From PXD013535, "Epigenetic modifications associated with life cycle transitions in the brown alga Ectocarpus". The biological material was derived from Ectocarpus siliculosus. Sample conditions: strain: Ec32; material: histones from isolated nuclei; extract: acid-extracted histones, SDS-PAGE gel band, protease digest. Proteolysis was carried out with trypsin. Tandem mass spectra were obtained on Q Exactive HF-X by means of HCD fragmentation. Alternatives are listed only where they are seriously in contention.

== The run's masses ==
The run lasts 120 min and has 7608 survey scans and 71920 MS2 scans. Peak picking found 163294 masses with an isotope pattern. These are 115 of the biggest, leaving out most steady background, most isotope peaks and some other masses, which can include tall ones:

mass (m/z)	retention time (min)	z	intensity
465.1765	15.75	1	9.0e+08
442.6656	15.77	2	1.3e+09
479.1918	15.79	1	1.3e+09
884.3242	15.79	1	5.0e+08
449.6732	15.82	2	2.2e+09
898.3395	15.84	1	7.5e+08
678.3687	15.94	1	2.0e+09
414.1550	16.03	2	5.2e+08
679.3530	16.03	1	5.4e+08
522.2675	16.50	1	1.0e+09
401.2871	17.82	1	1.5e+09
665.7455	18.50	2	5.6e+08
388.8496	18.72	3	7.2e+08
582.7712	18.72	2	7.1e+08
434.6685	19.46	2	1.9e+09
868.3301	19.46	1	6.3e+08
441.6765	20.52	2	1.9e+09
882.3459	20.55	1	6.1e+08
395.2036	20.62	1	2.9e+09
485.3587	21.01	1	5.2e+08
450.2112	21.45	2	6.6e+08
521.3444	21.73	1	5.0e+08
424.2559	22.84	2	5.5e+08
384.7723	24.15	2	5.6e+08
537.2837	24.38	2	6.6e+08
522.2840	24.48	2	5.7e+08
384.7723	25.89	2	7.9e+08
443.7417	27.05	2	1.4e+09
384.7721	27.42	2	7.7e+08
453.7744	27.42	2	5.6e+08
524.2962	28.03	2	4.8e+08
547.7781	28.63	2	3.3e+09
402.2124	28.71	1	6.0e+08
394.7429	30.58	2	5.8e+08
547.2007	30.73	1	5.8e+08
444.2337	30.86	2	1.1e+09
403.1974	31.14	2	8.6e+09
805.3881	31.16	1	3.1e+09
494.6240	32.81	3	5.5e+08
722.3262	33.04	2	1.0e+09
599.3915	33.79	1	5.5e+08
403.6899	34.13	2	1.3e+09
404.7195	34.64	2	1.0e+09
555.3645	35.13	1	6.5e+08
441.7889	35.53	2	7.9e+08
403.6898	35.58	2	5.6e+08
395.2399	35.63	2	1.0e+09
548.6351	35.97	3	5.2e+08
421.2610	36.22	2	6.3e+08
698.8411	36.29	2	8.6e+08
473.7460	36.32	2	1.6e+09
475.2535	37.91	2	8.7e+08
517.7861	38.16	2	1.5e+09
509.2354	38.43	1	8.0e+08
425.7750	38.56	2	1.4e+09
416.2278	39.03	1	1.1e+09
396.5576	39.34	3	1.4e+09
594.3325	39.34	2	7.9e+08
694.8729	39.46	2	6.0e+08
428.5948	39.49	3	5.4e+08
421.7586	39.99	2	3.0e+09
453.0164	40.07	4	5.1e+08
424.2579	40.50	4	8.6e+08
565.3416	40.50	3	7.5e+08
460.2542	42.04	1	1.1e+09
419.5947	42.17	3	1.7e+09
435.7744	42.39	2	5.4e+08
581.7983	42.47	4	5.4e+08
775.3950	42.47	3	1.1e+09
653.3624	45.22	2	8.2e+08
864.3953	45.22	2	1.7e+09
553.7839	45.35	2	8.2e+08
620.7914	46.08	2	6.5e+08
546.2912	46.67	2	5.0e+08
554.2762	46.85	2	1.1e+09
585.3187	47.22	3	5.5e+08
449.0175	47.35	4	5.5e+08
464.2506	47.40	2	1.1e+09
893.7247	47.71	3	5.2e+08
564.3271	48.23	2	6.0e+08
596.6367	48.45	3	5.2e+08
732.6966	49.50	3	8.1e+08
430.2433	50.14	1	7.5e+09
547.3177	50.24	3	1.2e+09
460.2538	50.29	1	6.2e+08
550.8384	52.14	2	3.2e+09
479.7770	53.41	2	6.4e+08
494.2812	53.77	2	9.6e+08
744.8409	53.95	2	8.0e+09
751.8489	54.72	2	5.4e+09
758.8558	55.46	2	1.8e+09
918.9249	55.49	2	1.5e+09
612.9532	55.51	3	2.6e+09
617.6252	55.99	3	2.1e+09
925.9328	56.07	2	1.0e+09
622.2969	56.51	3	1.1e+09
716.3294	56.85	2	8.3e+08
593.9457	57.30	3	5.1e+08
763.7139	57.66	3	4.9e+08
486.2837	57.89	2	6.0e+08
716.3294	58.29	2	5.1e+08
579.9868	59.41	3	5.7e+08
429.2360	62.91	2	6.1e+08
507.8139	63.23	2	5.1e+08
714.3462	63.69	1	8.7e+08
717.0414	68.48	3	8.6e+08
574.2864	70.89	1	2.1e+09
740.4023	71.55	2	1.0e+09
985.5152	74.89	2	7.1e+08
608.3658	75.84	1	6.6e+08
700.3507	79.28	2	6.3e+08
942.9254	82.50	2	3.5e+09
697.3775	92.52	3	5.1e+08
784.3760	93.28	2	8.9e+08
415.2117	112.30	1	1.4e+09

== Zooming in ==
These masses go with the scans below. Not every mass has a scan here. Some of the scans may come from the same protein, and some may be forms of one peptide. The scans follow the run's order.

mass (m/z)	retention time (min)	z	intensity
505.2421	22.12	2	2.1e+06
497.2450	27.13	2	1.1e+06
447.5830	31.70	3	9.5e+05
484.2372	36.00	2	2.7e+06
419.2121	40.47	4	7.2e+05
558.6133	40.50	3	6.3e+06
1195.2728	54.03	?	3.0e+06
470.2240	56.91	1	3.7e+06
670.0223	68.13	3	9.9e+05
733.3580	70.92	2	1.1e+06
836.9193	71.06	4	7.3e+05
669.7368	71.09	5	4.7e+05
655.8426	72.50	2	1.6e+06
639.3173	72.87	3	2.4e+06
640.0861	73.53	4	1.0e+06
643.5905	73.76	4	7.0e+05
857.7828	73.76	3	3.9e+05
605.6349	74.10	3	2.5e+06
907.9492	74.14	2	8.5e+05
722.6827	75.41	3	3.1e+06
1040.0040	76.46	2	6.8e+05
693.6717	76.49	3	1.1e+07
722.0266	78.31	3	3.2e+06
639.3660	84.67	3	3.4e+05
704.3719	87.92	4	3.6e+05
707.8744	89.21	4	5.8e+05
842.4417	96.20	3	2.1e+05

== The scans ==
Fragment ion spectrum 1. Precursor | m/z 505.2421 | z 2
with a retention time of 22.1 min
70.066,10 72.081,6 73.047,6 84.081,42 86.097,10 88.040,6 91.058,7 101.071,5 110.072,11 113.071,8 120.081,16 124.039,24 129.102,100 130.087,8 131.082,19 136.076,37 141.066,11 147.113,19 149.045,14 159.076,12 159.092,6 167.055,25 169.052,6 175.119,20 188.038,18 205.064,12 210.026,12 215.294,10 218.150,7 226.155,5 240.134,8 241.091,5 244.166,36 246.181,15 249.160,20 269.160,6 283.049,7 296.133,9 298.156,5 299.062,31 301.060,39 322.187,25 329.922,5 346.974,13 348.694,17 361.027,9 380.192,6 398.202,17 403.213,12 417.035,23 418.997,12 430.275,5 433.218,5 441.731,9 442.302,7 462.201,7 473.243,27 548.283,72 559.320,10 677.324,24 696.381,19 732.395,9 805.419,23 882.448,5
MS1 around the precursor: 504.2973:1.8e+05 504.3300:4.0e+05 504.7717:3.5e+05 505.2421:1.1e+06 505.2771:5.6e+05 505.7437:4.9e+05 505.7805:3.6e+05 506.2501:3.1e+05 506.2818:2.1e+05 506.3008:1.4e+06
Ion assignments:
mz,ion
175.12,y1
322.19,y2
548.28,y4
677.32,y5
805.42,y6
403.21,y6(2+)
205.06,b2
462.20,b4
433.22,y3-18
141.07,b2-64
269.16,b3-64
398.20,b4-64
473.24,precursor-64(2+)
70.07,imm(P)
84.08,imm(K-17)
120.08,imm(F)
Likeliest peptide: GM(+15.99)KEPEFR
Confidence: 0.99

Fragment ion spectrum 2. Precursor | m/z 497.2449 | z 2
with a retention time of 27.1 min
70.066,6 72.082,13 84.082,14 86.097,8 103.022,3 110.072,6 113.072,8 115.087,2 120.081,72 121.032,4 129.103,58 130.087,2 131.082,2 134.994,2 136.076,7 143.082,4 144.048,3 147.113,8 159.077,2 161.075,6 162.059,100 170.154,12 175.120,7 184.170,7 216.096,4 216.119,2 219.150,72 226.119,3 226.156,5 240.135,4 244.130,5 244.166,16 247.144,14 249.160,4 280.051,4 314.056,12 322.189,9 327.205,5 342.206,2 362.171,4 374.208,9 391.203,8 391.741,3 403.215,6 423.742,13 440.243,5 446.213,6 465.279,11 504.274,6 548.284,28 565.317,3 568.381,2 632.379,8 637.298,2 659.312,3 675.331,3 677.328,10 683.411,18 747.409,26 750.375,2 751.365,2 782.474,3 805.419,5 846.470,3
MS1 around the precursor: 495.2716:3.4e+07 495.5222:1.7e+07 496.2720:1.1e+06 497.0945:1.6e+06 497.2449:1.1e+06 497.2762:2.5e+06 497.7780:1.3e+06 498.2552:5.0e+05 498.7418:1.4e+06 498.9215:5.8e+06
Compared with scan 1, this peptide measures about 15.99 Da lighter. The peaks in common include that scan's y1, y2, y4, y5, y6 and y6(2+). Shifted by that mass: that scan's b4 to 446.21.
Ion assignments:
mz,ion
175.12,y1
322.19,y2
548.28,y4
677.33,y5
805.42,y6
403.22,y6(2+)
446.21,b4
659.31,y5-18
161.08,a2
70.07,imm(P)
84.08,imm(K-17)
120.08,imm(F)
Likeliest peptide: GMKEPEFR
Confidence: 0.99
Likely interfering peptide: FVDKIM(+15.99)PK, 2+, precursor 497.28. Ions: y1 147.11, y2 244.17, b2 247.14, b3 362.17, y3 391.20, y5 632.38, y6 747.41

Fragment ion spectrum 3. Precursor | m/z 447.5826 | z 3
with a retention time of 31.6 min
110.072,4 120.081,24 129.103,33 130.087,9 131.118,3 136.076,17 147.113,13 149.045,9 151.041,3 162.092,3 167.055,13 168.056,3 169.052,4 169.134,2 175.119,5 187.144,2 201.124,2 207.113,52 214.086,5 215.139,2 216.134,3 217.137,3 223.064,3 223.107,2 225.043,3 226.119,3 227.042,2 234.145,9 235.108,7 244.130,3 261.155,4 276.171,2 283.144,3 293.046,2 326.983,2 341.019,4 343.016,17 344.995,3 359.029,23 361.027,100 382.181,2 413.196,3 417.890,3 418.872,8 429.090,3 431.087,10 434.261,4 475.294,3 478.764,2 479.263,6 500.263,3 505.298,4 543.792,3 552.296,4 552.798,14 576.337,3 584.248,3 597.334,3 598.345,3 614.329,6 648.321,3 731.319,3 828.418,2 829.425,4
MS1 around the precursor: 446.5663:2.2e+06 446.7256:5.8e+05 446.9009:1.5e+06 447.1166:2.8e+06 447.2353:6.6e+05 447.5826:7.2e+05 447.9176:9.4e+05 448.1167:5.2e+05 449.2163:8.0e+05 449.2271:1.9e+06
Ion assignments:
mz,ion
147.11,y1
261.16,y2
475.29,y4
614.33,y10(2+)
129.10,y1-18
130.09,y1-17
244.13,y2-17
110.07,imm(H)
Likeliest peptide: IC(+57.02)DKVHITLNK
Confidence: 0.90
Likely interfering peptide: SFFKDHAASLSK, 3+, precursor 446.57. Ions: y2 234.15, b2 235.11, y4 434.26, y5 505.30, y6 576.34, y8 828.42

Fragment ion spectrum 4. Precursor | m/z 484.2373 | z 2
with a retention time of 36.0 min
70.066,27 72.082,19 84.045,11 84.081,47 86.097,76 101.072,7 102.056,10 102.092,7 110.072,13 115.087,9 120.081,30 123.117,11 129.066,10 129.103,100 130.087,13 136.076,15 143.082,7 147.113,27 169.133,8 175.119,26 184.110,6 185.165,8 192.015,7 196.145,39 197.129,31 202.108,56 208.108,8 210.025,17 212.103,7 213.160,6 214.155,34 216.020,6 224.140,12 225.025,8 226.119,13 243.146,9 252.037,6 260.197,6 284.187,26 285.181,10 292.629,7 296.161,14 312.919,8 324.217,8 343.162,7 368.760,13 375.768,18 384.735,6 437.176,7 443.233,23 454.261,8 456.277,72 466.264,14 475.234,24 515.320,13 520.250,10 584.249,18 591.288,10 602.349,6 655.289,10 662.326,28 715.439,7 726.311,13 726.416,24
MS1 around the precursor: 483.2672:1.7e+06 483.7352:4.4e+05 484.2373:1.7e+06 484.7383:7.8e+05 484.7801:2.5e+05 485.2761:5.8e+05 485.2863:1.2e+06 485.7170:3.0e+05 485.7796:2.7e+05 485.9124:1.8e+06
Ion assignments:
mz,ion
175.12,y1
437.18,y3
584.25,y4
292.63,y4(2+)
655.29,y5
726.31,y6
520.25,y4-64
591.29,y5-64
662.33,y6-64
224.14,b2-18
296.16,b3-17
101.07,a1
214.16,a2
475.23,precursor-18(2+)
84.05,imm(Q-17)
86.10,imm(L/I)
120.08,imm(F)
Likeliest peptide: QIAAFM(+15.99)DR
Confidence: 0.99

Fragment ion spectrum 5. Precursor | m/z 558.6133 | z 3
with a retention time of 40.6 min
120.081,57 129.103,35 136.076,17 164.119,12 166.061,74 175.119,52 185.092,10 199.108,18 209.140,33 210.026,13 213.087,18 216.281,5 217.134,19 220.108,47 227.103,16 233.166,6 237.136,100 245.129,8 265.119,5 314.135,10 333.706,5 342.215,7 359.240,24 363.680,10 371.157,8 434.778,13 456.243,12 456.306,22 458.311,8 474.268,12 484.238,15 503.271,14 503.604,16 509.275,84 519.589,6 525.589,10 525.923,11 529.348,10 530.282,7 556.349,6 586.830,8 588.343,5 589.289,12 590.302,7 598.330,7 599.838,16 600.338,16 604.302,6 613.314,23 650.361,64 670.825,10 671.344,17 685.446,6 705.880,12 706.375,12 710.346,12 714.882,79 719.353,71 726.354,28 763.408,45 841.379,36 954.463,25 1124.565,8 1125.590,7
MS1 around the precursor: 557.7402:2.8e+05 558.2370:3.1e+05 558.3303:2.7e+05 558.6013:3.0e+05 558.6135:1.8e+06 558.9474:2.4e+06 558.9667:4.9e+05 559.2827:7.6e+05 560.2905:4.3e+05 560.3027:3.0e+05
Ion assignments:
mz,ion
175.12,y1
359.24,y3
474.27,y4
589.29,y5
726.35,y6
363.68,y6(2+)
841.38,y7
954.46,y8
1124.57,y10
613.31,y11(2+)
670.83,y12(2+)
719.35,y13(2+)
525.59,y14(3+)
237.14,b2
342.22,y3-17
604.30,y11-18(2+)
710.35,y13-18(2+)
209.14,a2
314.14,internal PDT
371.16,internal PDTG
484.24,internal PDTGL
525.92,y14(3+) 13C
Likeliest peptide: VHPDTGLIDHDDLAR
Confidence: 0.99

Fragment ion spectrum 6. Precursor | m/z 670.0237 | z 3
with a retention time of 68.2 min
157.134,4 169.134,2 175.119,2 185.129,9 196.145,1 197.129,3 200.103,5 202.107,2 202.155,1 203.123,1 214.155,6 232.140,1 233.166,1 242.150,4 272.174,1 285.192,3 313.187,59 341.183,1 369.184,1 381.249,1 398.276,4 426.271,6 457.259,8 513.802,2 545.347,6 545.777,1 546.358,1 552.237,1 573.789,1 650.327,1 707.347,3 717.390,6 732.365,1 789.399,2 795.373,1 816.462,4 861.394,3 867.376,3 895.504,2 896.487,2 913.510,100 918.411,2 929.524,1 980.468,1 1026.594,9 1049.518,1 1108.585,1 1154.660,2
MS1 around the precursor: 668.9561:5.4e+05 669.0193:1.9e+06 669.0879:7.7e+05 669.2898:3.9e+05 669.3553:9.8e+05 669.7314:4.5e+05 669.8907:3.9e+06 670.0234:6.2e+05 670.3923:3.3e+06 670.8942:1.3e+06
Ion assignments:
mz,ion
175.12,y1
272.17,y2
650.33,y6
707.35,y7
867.38,y8
980.47,y9
185.13,b2
242.15,b3
929.52,b9
157.13,a2
214.16,a3
Likeliest peptide: LAGLFKPAMVIC(+57.02)GGSAYPR
Confidence: 0.90
Likely interfering peptide: IAQIPVGDSLLGR, 2+, precursor 669.89. Ions: y2 232.14, b3 313.19, b4 426.27, y7 717.39, y8 816.46, y9 913.51, y10 1026.59, y11 1154.66

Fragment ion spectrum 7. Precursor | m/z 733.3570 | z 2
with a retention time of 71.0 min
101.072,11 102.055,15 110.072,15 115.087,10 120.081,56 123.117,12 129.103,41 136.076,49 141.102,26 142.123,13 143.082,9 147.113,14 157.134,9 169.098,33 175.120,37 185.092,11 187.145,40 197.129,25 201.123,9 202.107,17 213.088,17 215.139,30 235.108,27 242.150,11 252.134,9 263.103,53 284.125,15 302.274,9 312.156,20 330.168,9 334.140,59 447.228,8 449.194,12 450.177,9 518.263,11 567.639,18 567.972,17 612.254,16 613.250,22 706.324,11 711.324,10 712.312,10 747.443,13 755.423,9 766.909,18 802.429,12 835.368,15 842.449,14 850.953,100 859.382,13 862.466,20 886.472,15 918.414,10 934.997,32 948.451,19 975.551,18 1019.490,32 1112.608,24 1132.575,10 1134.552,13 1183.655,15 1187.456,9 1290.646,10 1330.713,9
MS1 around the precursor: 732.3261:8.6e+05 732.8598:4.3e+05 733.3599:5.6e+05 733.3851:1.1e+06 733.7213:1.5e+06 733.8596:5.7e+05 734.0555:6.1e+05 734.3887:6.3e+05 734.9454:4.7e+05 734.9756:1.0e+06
Ion assignments:
mz,ion
147.11,y1
706.32,y6
835.37,y7
948.45,y8
1019.49,y9
1132.58,y10
263.10,b2
334.14,b3
447.23,b4
518.26,b5
129.10,y1-18
235.11,a2
312.16,internal LES-18
330.17,internal LES
102.06,imm(E)
120.08,imm(F)
Likeliest peptide: DFAIALESDEEVK
Confidence: 0.99

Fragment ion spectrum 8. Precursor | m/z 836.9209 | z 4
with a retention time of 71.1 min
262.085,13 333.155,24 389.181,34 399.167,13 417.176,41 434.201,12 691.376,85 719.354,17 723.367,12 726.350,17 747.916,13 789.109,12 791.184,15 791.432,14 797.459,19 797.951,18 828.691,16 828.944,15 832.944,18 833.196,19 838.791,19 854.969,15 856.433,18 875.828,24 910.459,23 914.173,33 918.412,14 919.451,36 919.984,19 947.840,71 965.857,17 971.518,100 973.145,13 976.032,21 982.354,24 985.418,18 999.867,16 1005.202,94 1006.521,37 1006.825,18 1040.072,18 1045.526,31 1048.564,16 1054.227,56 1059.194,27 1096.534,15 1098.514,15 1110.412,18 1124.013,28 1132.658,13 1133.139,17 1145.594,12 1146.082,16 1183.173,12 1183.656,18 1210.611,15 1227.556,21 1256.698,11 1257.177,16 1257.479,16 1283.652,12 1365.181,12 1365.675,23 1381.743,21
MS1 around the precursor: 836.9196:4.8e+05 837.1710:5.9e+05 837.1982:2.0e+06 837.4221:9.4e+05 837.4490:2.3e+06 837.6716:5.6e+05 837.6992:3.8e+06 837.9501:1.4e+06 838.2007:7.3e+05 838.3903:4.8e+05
Ion assignments:
mz,ion
726.35,y6
719.35,y13(2+)
1045.53,y18(2+)
1145.59,y20(2+)
1283.65,y22(2+)
1365.18,y23(2+)
910.46,y23(3+)
919.45,b25(3+)
1365.68,y23(2+) 13C
Likeliest peptide: AVSATSVYFESLPYRVHPDTGLIDHDDLAR
Confidence: 0.60
Next best: none of these, probability 0.40

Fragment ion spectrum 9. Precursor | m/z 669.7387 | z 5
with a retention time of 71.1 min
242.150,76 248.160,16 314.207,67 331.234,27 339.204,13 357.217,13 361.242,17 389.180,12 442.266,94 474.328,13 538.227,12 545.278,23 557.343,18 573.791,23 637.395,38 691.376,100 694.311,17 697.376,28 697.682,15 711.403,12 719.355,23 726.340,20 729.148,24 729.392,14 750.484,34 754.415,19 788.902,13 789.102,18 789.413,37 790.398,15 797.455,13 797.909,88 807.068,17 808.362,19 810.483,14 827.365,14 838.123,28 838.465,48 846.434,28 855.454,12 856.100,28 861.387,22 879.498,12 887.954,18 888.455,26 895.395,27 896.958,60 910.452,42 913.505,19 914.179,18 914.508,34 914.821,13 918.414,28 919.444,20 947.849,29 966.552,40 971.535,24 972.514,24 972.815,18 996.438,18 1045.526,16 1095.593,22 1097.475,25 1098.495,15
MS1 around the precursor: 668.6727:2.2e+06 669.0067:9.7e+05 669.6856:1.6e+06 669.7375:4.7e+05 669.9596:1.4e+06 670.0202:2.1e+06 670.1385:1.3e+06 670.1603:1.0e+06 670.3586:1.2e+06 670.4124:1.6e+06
Ion assignments:
mz,ion
726.34,y6
719.36,y13(2+)
1045.53,y18(2+)
807.07,y21(3+)
856.10,y22(3+)
910.45,y23(3+)
919.44,b25(3+)
Likeliest peptide: AVSATSVYFESLPYRVHPDTGLIDHDDLAR
Confidence: 0.60
Next best: none of these, probability 0.40

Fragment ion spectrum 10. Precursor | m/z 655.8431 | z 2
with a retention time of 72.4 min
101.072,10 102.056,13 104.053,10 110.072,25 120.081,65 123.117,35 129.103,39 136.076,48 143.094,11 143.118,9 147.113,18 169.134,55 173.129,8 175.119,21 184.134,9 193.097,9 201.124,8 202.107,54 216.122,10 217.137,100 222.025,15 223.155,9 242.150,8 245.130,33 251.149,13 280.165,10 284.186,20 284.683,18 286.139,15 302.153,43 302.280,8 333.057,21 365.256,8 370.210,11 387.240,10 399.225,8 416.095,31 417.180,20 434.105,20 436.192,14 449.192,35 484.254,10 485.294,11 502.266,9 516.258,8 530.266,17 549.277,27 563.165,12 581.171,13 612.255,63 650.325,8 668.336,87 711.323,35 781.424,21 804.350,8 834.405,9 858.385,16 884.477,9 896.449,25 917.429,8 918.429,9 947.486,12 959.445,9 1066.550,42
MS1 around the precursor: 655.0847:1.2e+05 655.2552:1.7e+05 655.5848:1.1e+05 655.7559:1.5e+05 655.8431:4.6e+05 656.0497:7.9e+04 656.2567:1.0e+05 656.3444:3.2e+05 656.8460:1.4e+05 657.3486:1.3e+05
Ion assignments:
mz,ion
370.21,y3
484.25,y5
668.34,y7
781.42,y8
896.45,y9
1066.55,y11
245.13,b2
302.15,b3
530.27,b5
102.06,y1-18
650.33,y7-18
217.14,a2
286.14,internal GLD
399.23,internal GLDL
417.18,internal MGLD
436.19,internal PSGGH
549.28,internal PSGGHL
104.05,imm(M)
110.07,imm(H)
Likeliest peptide: IMGLDLPSGGHLT
Confidence: 0.99

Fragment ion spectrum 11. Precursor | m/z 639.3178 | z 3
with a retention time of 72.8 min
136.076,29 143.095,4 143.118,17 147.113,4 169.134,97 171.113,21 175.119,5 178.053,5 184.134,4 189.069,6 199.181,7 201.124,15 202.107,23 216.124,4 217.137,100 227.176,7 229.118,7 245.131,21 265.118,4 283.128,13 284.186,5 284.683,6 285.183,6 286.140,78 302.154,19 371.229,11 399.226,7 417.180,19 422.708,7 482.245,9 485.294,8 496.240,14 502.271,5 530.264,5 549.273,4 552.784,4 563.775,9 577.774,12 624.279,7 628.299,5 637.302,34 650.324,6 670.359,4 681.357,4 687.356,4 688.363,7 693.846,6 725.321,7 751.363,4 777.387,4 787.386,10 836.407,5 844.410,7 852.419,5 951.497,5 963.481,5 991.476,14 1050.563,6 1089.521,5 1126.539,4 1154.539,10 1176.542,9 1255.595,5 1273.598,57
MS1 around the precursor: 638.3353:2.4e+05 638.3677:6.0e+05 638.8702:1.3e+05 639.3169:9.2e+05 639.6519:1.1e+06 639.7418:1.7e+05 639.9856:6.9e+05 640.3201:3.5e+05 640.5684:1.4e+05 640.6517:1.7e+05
Against scan 10, the neutral mass is about 605.26 Da heavier. The peaks in common include scan 10's b2, b3 and b5. Shifted by that mass: scan 10's y5 to 1089.52 (y10 here), y7 to 1273.60 (y12 here).
Ion assignments:
mz,ion
283.13,y2
624.28,y5
725.32,y6
1089.52,y10
1176.54,y11
1273.60,y12
637.30,y12(2+)
693.85,y13(2+)
751.36,y14(2+)
836.41,y16(2+)
245.13,b2
302.15,b3
530.26,b5
265.12,y2-18
1255.60,y12-18
628.30,y12-18(2+)
217.14,a2
502.27,a5
286.14,internal GLD
399.23,internal GLDL
417.18,internal MGLD
136.08,imm(Y)
Likeliest peptide: IMGLDLPSGGHLTHGFYT
Confidence: 0.99

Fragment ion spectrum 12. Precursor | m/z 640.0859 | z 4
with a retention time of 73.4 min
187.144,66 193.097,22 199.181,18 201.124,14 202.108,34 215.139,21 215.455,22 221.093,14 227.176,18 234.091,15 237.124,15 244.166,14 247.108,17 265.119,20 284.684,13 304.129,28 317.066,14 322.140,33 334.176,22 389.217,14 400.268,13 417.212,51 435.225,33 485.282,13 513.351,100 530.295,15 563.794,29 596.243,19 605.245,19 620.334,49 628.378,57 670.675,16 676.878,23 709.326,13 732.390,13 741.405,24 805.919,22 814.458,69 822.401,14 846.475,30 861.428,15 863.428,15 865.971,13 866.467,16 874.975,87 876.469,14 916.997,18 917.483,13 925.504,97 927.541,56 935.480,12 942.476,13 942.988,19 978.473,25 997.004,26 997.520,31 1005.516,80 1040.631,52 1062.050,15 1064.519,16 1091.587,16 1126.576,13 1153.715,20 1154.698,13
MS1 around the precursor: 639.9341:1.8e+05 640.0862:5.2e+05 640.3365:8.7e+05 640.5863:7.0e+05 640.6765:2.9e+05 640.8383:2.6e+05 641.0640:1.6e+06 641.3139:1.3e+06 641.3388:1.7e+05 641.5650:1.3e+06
Ion assignments:
mz,ion
244.17,y2
400.27,y3
513.35,y4
628.38,y5
814.46,y6
927.54,y7
1040.63,y8
1153.72,y9
846.48,y14(2+)
874.98,y15(2+)
925.50,y16(2+)
1005.52,y17(2+)
670.68,y17(3+)
1062.05,y18(2+)
334.18,b3
435.23,b4
865.97,y15-18(2+)
866.47,y15-17(2+)
917.00,y16-17(2+)
997.00,y17-17(2+)
417.21,b4-18
530.30,b5-18
863.43,b16-18(2+)
187.14,internal TI-28
193.10,internal GY-28
199.18,internal LL-28
215.14,internal TI
221.09,internal GY
227.18,internal LL
237.12,internal YT-28
247.11,internal YT-18
265.12,internal YT
304.13,internal GYT-18
322.14,internal GYT
Likeliest peptide: LGYTIC(+57.02)TGGTENHLLLWDLRPK
Confidence: 0.99

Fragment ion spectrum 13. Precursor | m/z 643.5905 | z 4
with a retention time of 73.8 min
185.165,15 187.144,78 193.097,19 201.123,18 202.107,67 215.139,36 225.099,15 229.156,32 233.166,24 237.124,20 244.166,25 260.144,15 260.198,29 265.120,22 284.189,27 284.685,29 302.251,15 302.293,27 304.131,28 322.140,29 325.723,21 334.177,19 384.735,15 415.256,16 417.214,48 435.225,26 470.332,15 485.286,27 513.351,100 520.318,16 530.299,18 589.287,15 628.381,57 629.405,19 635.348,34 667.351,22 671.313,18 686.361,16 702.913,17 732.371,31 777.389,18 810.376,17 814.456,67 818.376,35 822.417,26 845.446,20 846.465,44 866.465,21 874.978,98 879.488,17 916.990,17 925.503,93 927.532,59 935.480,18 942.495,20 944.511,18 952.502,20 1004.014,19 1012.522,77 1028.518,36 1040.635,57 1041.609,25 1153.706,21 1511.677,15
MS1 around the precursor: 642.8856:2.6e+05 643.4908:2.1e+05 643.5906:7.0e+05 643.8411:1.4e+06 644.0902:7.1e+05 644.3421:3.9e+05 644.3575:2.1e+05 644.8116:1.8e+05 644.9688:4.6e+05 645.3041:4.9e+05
Relative to scan 12, the neutral mass is about 14.02 Da heavier. Shared peaks include that scan's y5, y6, y7, y8, y9, y14(2+), y15(2+) and y16(2+). Shifted by that mass, divided by the ion's charge: scan 12's y17(2+) to 1012.52.
Ion assignments:
mz,ion
244.17,y2
513.35,y4
628.38,y5
814.46,y6
927.53,y7
1040.64,y8
1153.71,y9
702.91,y11(2+)
846.47,y14(2+)
874.98,y15(2+)
925.50,y16(2+)
1012.52,y17(2+)
334.18,b3
435.23,b4
866.47,y15-17(2+)
916.99,y16-17(2+)
1004.01,y17-17(2+)
417.21,b4-18
530.30,b5-18
187.14,internal TI-28
215.14,internal TI
237.12,internal YT-28
265.12,internal YT
304.13,internal GYT-18
322.14,internal GYT
Likeliest peptide: LGYTIC(+71.04)TGGTENHLLLWDLRPK
Confidence: 0.90

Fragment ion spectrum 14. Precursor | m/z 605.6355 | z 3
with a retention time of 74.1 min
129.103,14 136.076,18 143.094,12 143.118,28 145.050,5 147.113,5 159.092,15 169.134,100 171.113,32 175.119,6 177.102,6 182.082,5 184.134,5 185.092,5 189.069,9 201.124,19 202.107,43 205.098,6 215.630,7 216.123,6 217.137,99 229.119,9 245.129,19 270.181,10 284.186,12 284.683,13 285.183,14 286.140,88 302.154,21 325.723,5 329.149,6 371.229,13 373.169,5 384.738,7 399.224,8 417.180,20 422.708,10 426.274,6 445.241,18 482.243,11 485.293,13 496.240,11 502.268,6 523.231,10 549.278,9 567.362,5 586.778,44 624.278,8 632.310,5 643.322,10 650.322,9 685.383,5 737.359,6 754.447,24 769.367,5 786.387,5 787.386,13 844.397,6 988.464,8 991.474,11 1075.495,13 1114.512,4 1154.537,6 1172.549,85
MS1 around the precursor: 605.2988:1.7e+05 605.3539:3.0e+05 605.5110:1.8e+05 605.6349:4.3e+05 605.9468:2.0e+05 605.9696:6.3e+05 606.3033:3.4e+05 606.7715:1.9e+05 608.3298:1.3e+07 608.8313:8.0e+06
Relative to scan 11, the neutral mass is about 101.05 Da lighter. Shared peaks include scan 11's b2 and b3. Moved by the same mass: scan 11's y2 to 182.08 (y1 here), y5 to 523.23 (y4 here), y6 to 624.28 (y5 here), y10 to 988.46 (y9 here), y11 to 1075.50 (y10 here).
Ion assignments:
mz,ion
182.08,y1
329.15,y2
523.23,y4
624.28,y5
737.36,y6
988.46,y9
1075.50,y10
1172.55,y11
586.78,y11(2+)
643.32,y12(2+)
245.13,b2
302.15,b3
1154.54,y11-18
217.14,a2
286.14,internal GLD
399.22,internal GLDL
417.18,internal MGLD
549.28,internal PSGGHL
136.08,imm(Y)
Likeliest peptide: IMGLDLPSGGHLTHGFY
Confidence: 0.99

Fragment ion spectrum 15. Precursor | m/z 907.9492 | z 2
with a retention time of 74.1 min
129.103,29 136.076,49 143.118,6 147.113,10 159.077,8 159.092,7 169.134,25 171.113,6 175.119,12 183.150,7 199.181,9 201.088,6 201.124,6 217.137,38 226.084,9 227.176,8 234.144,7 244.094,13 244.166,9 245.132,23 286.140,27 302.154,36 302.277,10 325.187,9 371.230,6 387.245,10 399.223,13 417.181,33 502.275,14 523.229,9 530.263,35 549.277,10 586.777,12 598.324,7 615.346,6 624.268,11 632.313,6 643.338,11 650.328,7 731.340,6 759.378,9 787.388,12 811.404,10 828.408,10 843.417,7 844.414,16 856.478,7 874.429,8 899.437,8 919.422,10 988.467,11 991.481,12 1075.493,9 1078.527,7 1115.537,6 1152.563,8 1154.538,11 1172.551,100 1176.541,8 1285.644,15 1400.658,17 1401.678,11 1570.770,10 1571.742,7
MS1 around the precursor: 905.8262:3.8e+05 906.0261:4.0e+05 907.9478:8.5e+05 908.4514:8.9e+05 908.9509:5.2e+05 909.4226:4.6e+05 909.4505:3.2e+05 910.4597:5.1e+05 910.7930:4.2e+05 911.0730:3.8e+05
The same neutral mass as scan 14, at another charge and at about the same time. Recurring here: scan 14's b2, b3, y4, y5, y9, y10, y11 and y11(2+).
Ion assignments:
mz,ion
523.23,y4
624.27,y5
874.43,y7
988.47,y9
1075.49,y10
1172.55,y11
586.78,y11(2+)
1285.64,y12
1400.66,y13
1570.77,y15
245.13,b2
302.15,b3
530.26,b5
643.34,b6
1078.53,b11
1154.54,y11-18
217.14,a2
899.44,precursor-17(2+)
143.12,internal GL-28
171.11,internal GL
286.14,internal GLD
399.22,internal GLDL
417.18,internal MGLD
549.28,internal PSGGHL
136.08,imm(Y)
Likeliest peptide: IMGLDLPSGGHLTHGFY
Confidence: 0.99

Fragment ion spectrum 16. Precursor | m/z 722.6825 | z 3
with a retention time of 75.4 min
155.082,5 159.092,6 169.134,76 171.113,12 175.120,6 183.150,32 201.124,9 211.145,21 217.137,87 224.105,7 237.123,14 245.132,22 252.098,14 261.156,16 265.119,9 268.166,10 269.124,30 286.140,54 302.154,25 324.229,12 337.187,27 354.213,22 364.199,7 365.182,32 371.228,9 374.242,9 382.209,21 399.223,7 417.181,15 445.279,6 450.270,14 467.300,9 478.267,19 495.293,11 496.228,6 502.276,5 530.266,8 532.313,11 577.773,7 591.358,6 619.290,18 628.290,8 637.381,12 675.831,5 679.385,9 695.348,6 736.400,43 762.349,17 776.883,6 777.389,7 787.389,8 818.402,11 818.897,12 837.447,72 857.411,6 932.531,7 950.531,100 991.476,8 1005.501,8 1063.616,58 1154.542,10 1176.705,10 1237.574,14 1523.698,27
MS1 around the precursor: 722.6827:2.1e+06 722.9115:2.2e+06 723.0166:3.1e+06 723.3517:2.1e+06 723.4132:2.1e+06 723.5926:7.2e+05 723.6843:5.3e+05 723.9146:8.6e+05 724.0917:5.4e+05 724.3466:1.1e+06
Compared with scan 11, the neutral mass is about 250.09 Da heavier. Recurring here: that scan's b2, b3 and b5. Moved by the same mass, divided by the ion's charge: that scan's y12 to 1523.70 (y14 here), y12(2+) to 762.35 (y14(2+) here), y13(2+) to 818.90 (y15(2+) here).
Ion assignments:
mz,ion
1523.70,y14
762.35,y14(2+)
818.90,y15(2+)
245.13,b2
302.15,b3
530.27,b5
217.14,a2
Likeliest peptide: IMGLDLPSGGHLTHGFYTYS
Confidence: 0.60
Next best: none of these, probability 0.40

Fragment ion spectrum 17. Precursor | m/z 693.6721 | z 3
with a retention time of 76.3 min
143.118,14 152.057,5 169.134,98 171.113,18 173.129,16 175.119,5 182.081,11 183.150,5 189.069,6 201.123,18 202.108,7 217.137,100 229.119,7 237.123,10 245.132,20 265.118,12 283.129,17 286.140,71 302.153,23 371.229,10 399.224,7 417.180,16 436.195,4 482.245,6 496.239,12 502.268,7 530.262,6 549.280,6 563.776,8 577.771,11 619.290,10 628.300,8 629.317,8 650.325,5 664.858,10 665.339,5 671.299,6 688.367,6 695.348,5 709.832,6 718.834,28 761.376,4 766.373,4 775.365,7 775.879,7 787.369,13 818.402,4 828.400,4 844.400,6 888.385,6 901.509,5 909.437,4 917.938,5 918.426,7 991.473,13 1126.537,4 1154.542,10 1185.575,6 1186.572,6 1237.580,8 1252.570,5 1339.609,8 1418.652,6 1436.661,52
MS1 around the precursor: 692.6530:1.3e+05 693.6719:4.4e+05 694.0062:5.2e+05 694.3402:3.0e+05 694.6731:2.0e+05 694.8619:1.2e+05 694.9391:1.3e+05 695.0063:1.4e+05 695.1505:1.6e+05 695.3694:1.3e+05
Against scan 11, the neutral mass is about 163.06 Da heavier. Shared peaks include that scan's b2, b3 and b5. Shifted by that mass, divided by the ion's charge: scan 11's y6 to 888.39 (y7 here), y10 to 1252.57 (y11 here), y11 to 1339.61 (y12 here), y12 to 1436.66 (y13 here), y12(2+) to 718.83 (y13(2+) here).
Ion assignments:
mz,ion
182.08,y1
283.13,y2
888.39,y7
1252.57,y11
1339.61,y12
1436.66,y13
718.83,y13(2+)
775.37,y14(2+)
917.94,y17(2+)
245.13,b2
302.15,b3
530.26,b5
265.12,y2-18
1418.65,y13-18
709.83,y13-18(2+)
766.37,y14-18(2+)
217.14,a2
502.27,a5
286.14,internal GLD
399.22,internal GLDL
417.18,internal MGLD
436.20,internal PSGGH
549.28,internal PSGGHL
Likeliest peptide: IMGLDLPSGGHLTHGFYTY
Confidence: 0.99

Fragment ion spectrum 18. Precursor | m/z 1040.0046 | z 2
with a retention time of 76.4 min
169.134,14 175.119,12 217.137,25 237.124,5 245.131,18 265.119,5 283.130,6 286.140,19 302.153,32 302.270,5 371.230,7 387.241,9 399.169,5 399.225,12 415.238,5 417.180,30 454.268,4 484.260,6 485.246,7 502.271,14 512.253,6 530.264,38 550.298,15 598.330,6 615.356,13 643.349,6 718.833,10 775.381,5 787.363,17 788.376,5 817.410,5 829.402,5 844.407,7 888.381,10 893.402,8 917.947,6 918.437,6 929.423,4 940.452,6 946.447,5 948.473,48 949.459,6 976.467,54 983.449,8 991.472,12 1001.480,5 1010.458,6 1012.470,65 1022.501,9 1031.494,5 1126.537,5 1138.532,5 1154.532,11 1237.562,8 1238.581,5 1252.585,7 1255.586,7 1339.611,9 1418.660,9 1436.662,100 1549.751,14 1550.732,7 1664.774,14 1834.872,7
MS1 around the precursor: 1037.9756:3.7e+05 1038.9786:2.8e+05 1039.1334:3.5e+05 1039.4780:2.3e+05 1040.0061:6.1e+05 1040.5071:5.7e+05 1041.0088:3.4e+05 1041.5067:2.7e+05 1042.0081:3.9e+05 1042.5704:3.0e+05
The same neutral mass as scan 17, in a different charge state and at about the same time. The peaks in common include that scan's y2, y7, y11, y12, y13, y13(2+), y14(2+) and y17(2+).
Ion assignments:
mz,ion
283.13,y2
888.38,y7
1001.48,y8
1138.53,y9
1252.59,y11
1339.61,y12
1436.66,y13
718.83,y13(2+)
1549.75,y14
775.38,y14(2+)
1664.77,y15
1834.87,y17
917.95,y17(2+)
983.45,y18(2+)
245.13,b2
302.15,b3
415.24,b4
530.26,b5
643.35,b6
817.41,b16(2+)
949.46,b18(2+)
265.12,y2-18
1418.66,y13-18
512.25,b5-18
940.45,b18-18(2+)
217.14,a2
387.24,a4
502.27,a5
615.36,a6
1031.49,precursor-17(2+)
286.14,internal GLD
399.23,internal GLDL
417.18,internal MGLD
Likeliest peptide: IMGLDLPSGGHLTHGFYTY
Confidence: 0.99

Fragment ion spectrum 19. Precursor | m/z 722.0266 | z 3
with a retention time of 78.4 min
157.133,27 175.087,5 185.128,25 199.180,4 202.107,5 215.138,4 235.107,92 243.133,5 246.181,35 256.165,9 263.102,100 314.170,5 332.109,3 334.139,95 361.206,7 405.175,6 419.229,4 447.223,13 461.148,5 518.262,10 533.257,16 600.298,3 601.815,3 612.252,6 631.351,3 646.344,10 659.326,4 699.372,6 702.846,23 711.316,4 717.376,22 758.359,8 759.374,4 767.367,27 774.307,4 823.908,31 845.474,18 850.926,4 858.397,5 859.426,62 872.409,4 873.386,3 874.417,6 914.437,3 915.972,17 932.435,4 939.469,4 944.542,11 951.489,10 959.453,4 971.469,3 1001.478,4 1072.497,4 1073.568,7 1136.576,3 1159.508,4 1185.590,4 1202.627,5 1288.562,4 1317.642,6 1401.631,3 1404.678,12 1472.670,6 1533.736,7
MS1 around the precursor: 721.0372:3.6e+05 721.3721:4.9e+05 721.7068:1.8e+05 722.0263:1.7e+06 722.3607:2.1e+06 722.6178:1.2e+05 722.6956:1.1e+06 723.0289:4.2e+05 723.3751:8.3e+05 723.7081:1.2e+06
Against scan 7, the neutral mass is about 698.36 Da heavier. Recurring here: that scan's b2, b3, b4 and b5. Moved by the same mass: scan 7's y1 to 845.47 (y8 here), y6 to 1404.68 (y13 here), y7 to 1533.74 (y14 here).
Ion assignments:
mz,ion
246.18,y2
361.21,y3
533.26,y5
646.34,y6
717.38,y7
845.47,y8
944.54,y9
1202.63,y11
601.82,y11(2+)
1317.64,y12
659.33,y12(2+)
1404.68,y13
702.85,y13(2+)
1533.74,y14
767.37,y14(2+)
823.91,y15(2+)
859.43,y16(2+)
915.97,y17(2+)
951.49,y18(2+)
263.10,b2
334.14,b3
447.22,b4
518.26,b5
631.35,b6
699.37,y7-18
1185.59,y11-17
758.36,y14-18(2+)
235.11,a2
419.23,a4
157.13,internal AI-28
185.13,internal AI
215.14,internal LE-28
243.13,internal LE
256.17,internal AIA
314.17,internal ALE
332.11,internal ESD
461.15,internal ESDE
Likeliest peptide: DFAIALESDEEVKALGDDVK
Confidence: 0.99

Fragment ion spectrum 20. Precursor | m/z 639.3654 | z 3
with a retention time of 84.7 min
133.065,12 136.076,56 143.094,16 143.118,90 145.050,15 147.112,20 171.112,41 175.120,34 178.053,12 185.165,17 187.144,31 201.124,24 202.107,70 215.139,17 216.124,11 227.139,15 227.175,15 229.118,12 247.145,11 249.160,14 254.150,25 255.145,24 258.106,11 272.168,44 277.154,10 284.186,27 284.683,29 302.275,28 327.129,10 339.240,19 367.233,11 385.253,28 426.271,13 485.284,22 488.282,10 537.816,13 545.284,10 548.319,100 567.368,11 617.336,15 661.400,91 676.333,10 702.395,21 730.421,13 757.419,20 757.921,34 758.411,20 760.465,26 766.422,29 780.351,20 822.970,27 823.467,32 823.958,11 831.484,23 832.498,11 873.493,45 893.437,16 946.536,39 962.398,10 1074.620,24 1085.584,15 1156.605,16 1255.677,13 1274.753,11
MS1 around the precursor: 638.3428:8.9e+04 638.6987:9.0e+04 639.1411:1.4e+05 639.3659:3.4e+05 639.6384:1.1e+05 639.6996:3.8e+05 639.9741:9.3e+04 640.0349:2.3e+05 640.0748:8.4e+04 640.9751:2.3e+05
Ion assignments:
mz,ion
175.12,y1
272.17,y2
385.25,y3
548.32,y4
661.40,y5
760.47,y6
946.54,y8
1074.62,y9
537.82,y9(2+)
1274.75,y11
702.40,y12(2+)
873.49,y15(2+)
171.11,b2
1085.58,b10
1156.61,b11
1255.68,b12
766.42,b14(2+)
822.97,b15(2+)
255.15,y2-17
254.15,b3-18
367.23,b4-18
757.42,b14-18(2+)
757.92,b14-17(2+)
143.12,a2
187.14,internal LT-28
201.12,internal SI
215.14,internal LT
249.16,internal LY-28
258.11,internal QE
277.15,internal LY
136.08,imm(Y)
823.47,b15(2+) 13C
Likeliest peptide: GLTLQESIKDAVLYLPR
Confidence: 0.99

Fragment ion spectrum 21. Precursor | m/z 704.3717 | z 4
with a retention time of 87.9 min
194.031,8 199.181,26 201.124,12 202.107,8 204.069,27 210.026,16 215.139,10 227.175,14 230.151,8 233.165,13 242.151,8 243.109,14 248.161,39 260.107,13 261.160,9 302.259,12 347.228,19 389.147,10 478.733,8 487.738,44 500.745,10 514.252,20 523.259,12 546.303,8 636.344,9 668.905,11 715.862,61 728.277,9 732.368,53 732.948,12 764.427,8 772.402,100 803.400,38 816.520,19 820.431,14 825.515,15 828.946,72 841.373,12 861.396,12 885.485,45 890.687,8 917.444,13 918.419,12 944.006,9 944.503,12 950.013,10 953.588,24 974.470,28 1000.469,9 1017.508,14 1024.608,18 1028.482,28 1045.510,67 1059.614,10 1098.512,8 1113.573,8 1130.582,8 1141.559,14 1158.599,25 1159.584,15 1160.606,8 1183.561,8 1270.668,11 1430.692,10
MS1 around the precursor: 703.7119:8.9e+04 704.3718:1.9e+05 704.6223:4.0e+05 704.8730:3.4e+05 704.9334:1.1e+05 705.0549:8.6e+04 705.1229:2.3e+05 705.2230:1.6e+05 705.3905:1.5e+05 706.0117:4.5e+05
Ion assignments:
mz,ion
248.16,y2
347.23,y3
816.52,y8
953.59,y9
1024.61,y10
1270.67,y12
1430.69,y13
715.86,y13(2+)
772.40,y14(2+)
828.95,y15(2+)
885.49,y16(2+)
546.30,b4
732.37,b6
803.40,b7
917.44,b8
974.47,b9
487.74,b9(2+)
1045.51,b10
523.26,b10(2+)
1158.60,b11
636.34,b12(2+)
230.15,y2-18
215.14,y4-17(2+)
820.43,y15-17(2+)
478.73,b9-18(2+)
1028.48,b10-17
514.25,b10-18(2+)
1141.56,b11-17
1017.51,a10
199.18,internal LL-28
201.12,internal IS
227.18,internal LL
242.15,internal GAL
243.11,internal ANG
389.15,internal LC(+57.02)D
Likeliest peptide: FREIADANGALLLC(+57.02)DMAHISGLVVTK
Confidence: 0.99

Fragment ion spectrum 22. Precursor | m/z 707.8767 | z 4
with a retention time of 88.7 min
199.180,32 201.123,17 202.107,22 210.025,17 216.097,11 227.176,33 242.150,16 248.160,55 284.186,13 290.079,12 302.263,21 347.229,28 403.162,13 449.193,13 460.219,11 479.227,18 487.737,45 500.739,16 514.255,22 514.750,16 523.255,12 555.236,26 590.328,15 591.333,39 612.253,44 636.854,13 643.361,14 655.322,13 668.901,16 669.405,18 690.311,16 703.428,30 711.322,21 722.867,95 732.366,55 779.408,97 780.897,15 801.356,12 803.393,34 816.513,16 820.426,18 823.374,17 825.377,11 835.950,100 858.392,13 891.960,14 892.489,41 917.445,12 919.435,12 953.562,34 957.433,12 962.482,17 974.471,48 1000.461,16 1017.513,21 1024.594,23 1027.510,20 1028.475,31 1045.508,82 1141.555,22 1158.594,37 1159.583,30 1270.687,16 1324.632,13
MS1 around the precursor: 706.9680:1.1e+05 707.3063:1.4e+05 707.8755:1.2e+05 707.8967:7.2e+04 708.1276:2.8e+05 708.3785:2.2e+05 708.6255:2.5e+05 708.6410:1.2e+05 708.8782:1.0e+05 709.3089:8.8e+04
Against scan 21, this peptide measures about 14.02 Da heavier. Shared peaks include scan 21's b9, b9(2+), b10, b10(2+), b11, y2, y3 and y8. Moved by the same mass, divided by the ion's charge: scan 21's y13(2+) to 722.87, y14(2+) to 779.41, y15(2+) to 835.95, y16(2+) to 892.49.
Ion assignments:
mz,ion
248.16,y2
347.23,y3
703.43,y7
816.51,y8
953.56,y9
722.87,y13(2+)
779.41,y14(2+)
835.95,y15(2+)
892.49,y16(2+)
732.37,b6
803.39,b7
917.45,b8
974.47,b9
487.74,b9(2+)
1045.51,b10
523.26,b10(2+)
1158.59,b11
957.43,b9-17
479.23,b9-17(2+)
1027.51,b10-18
1028.48,b10-17
514.26,b10-18(2+)
514.75,b10-17(2+)
1141.56,b11-17
1017.51,a10
199.18,internal LL-28
201.12,internal IS
227.18,internal LL
242.15,internal GAL
290.08,internal C(+57.02)D(+14.02)
403.16,internal LC(+57.02)D(+14.02)
Likeliest peptide: FREIADANGALLLC(+57.02)D(+14.02)MAHISGLVVTK
Confidence: 0.55
Next best: none of these, probability 0.45

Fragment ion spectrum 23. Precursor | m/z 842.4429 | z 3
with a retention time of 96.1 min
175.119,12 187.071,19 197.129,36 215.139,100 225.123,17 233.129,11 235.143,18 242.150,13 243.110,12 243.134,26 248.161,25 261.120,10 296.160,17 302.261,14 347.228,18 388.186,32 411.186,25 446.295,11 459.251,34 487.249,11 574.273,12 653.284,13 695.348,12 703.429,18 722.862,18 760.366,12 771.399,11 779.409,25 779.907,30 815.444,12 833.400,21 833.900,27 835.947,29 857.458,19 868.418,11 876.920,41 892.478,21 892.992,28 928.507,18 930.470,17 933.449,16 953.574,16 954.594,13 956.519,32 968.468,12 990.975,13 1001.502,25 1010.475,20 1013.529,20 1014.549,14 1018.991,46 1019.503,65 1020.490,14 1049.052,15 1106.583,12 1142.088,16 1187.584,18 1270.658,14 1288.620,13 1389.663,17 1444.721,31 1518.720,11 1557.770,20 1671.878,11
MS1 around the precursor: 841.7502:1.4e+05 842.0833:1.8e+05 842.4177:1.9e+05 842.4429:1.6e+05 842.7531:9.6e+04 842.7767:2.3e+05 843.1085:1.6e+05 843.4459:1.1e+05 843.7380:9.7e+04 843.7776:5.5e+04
Relative to scan 21, this peptide measures about 289.15 Da lighter. Recurring here: scan 21's y2, y3, y9 and y12.
Ion assignments:
mz,ion
248.16,y2
347.23,y3
446.30,y4
703.43,y7
953.57,y9
1270.66,y12
1444.72,y13
722.86,y13(2+)
779.41,y14(2+)
835.95,y15(2+)
892.48,y16(2+)
956.52,y18(2+)
1013.53,y19(2+)
1049.05,y20(2+)
1106.58,y21(2+)
1142.09,y22(2+)
243.13,b2
225.12,b2-18
296.16,b3-18
411.19,b4-18
653.28,b7-18
215.14,a2
242.15,internal GAL
243.11,internal ANG
779.91,y14(2+) 13C
Likeliest peptide: EIADANGALLLC(+71.04)DMAHISGLVVTK
Confidence: 0.90

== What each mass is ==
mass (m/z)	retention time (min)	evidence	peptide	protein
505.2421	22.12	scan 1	GM(+15.99)KEPEFR	SHMT2
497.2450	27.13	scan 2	GMKEPEFR	SHMT2
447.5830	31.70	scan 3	IC(+57.02)DKVHITLNK	SHMT2
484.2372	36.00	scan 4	QIAAFM(+15.99)DR	SHMT2
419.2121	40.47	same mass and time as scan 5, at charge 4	VHPDTGLIDHDDLAR	SHMT2
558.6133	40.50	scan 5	VHPDTGLIDHDDLAR	SHMT2
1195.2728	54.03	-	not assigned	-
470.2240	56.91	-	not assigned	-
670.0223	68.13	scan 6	LAGLFKPAMVIC(+57.02)GGSAYPR	SHMT2
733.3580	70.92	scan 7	DFAIALESDEEVK	SHMT2
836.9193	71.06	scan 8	AVSATSVYFESLPYRVHPDTGLIDHDDLAR (uncertain)	SHMT2, if the peptide is right
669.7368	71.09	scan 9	AVSATSVYFESLPYRVHPDTGLIDHDDLAR (uncertain)	SHMT2, if the peptide is right
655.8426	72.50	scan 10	IMGLDLPSGGHLT	SHMT2
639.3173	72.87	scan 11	IMGLDLPSGGHLTHGFYT	SHMT2
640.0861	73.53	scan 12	LGYTIC(+57.02)TGGTENHLLLWDLRPK	SHMT2
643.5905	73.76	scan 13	LGYTIC(+71.04)TGGTENHLLLWDLRPK	SHMT2
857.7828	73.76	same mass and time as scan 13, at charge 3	LGYTIC(+71.04)TGGTENHLLLWDLRPK	SHMT2
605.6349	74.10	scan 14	IMGLDLPSGGHLTHGFY	SHMT2
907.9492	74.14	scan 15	IMGLDLPSGGHLTHGFY	SHMT2
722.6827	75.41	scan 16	IMGLDLPSGGHLTHGFYTYS (uncertain)	SHMT2, if the peptide is right
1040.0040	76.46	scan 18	IMGLDLPSGGHLTHGFYTY	SHMT2
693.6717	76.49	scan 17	IMGLDLPSGGHLTHGFYTY	SHMT2
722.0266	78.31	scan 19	DFAIALESDEEVKALGDDVK	SHMT2
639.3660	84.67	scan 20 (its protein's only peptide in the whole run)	GLTLQESIKDAVLYLPR	Uncharacterized protein (D7FU88) (rests on one peptide)
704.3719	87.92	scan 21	FREIADANGALLLC(+57.02)DMAHISGLVVTK	SHMT2
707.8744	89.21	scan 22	FREIADANGALLLC(+57.02)D(+14.02)MAHISGLVVTK (uncertain)	SHMT2, if the peptide is right
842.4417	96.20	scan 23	EIADANGALLLC(+71.04)DMAHISGLVVTK	SHMT2

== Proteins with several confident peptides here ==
- Scans 1, 2, 3, 4, 5, 6, 7, 10, 11, 12, 13, 14, 15, 17, 18, 19, 21 and 23: 14 peptides of Serine hydroxymethyltransferase (SHMT2, D8LFD6). These scans cover residues 128-146, 170-203, 210-235, 329-350, 360-370, 396-411 and 429-448 of its 471 residues. Scans 8, 9, 16 and 22 may belong here too.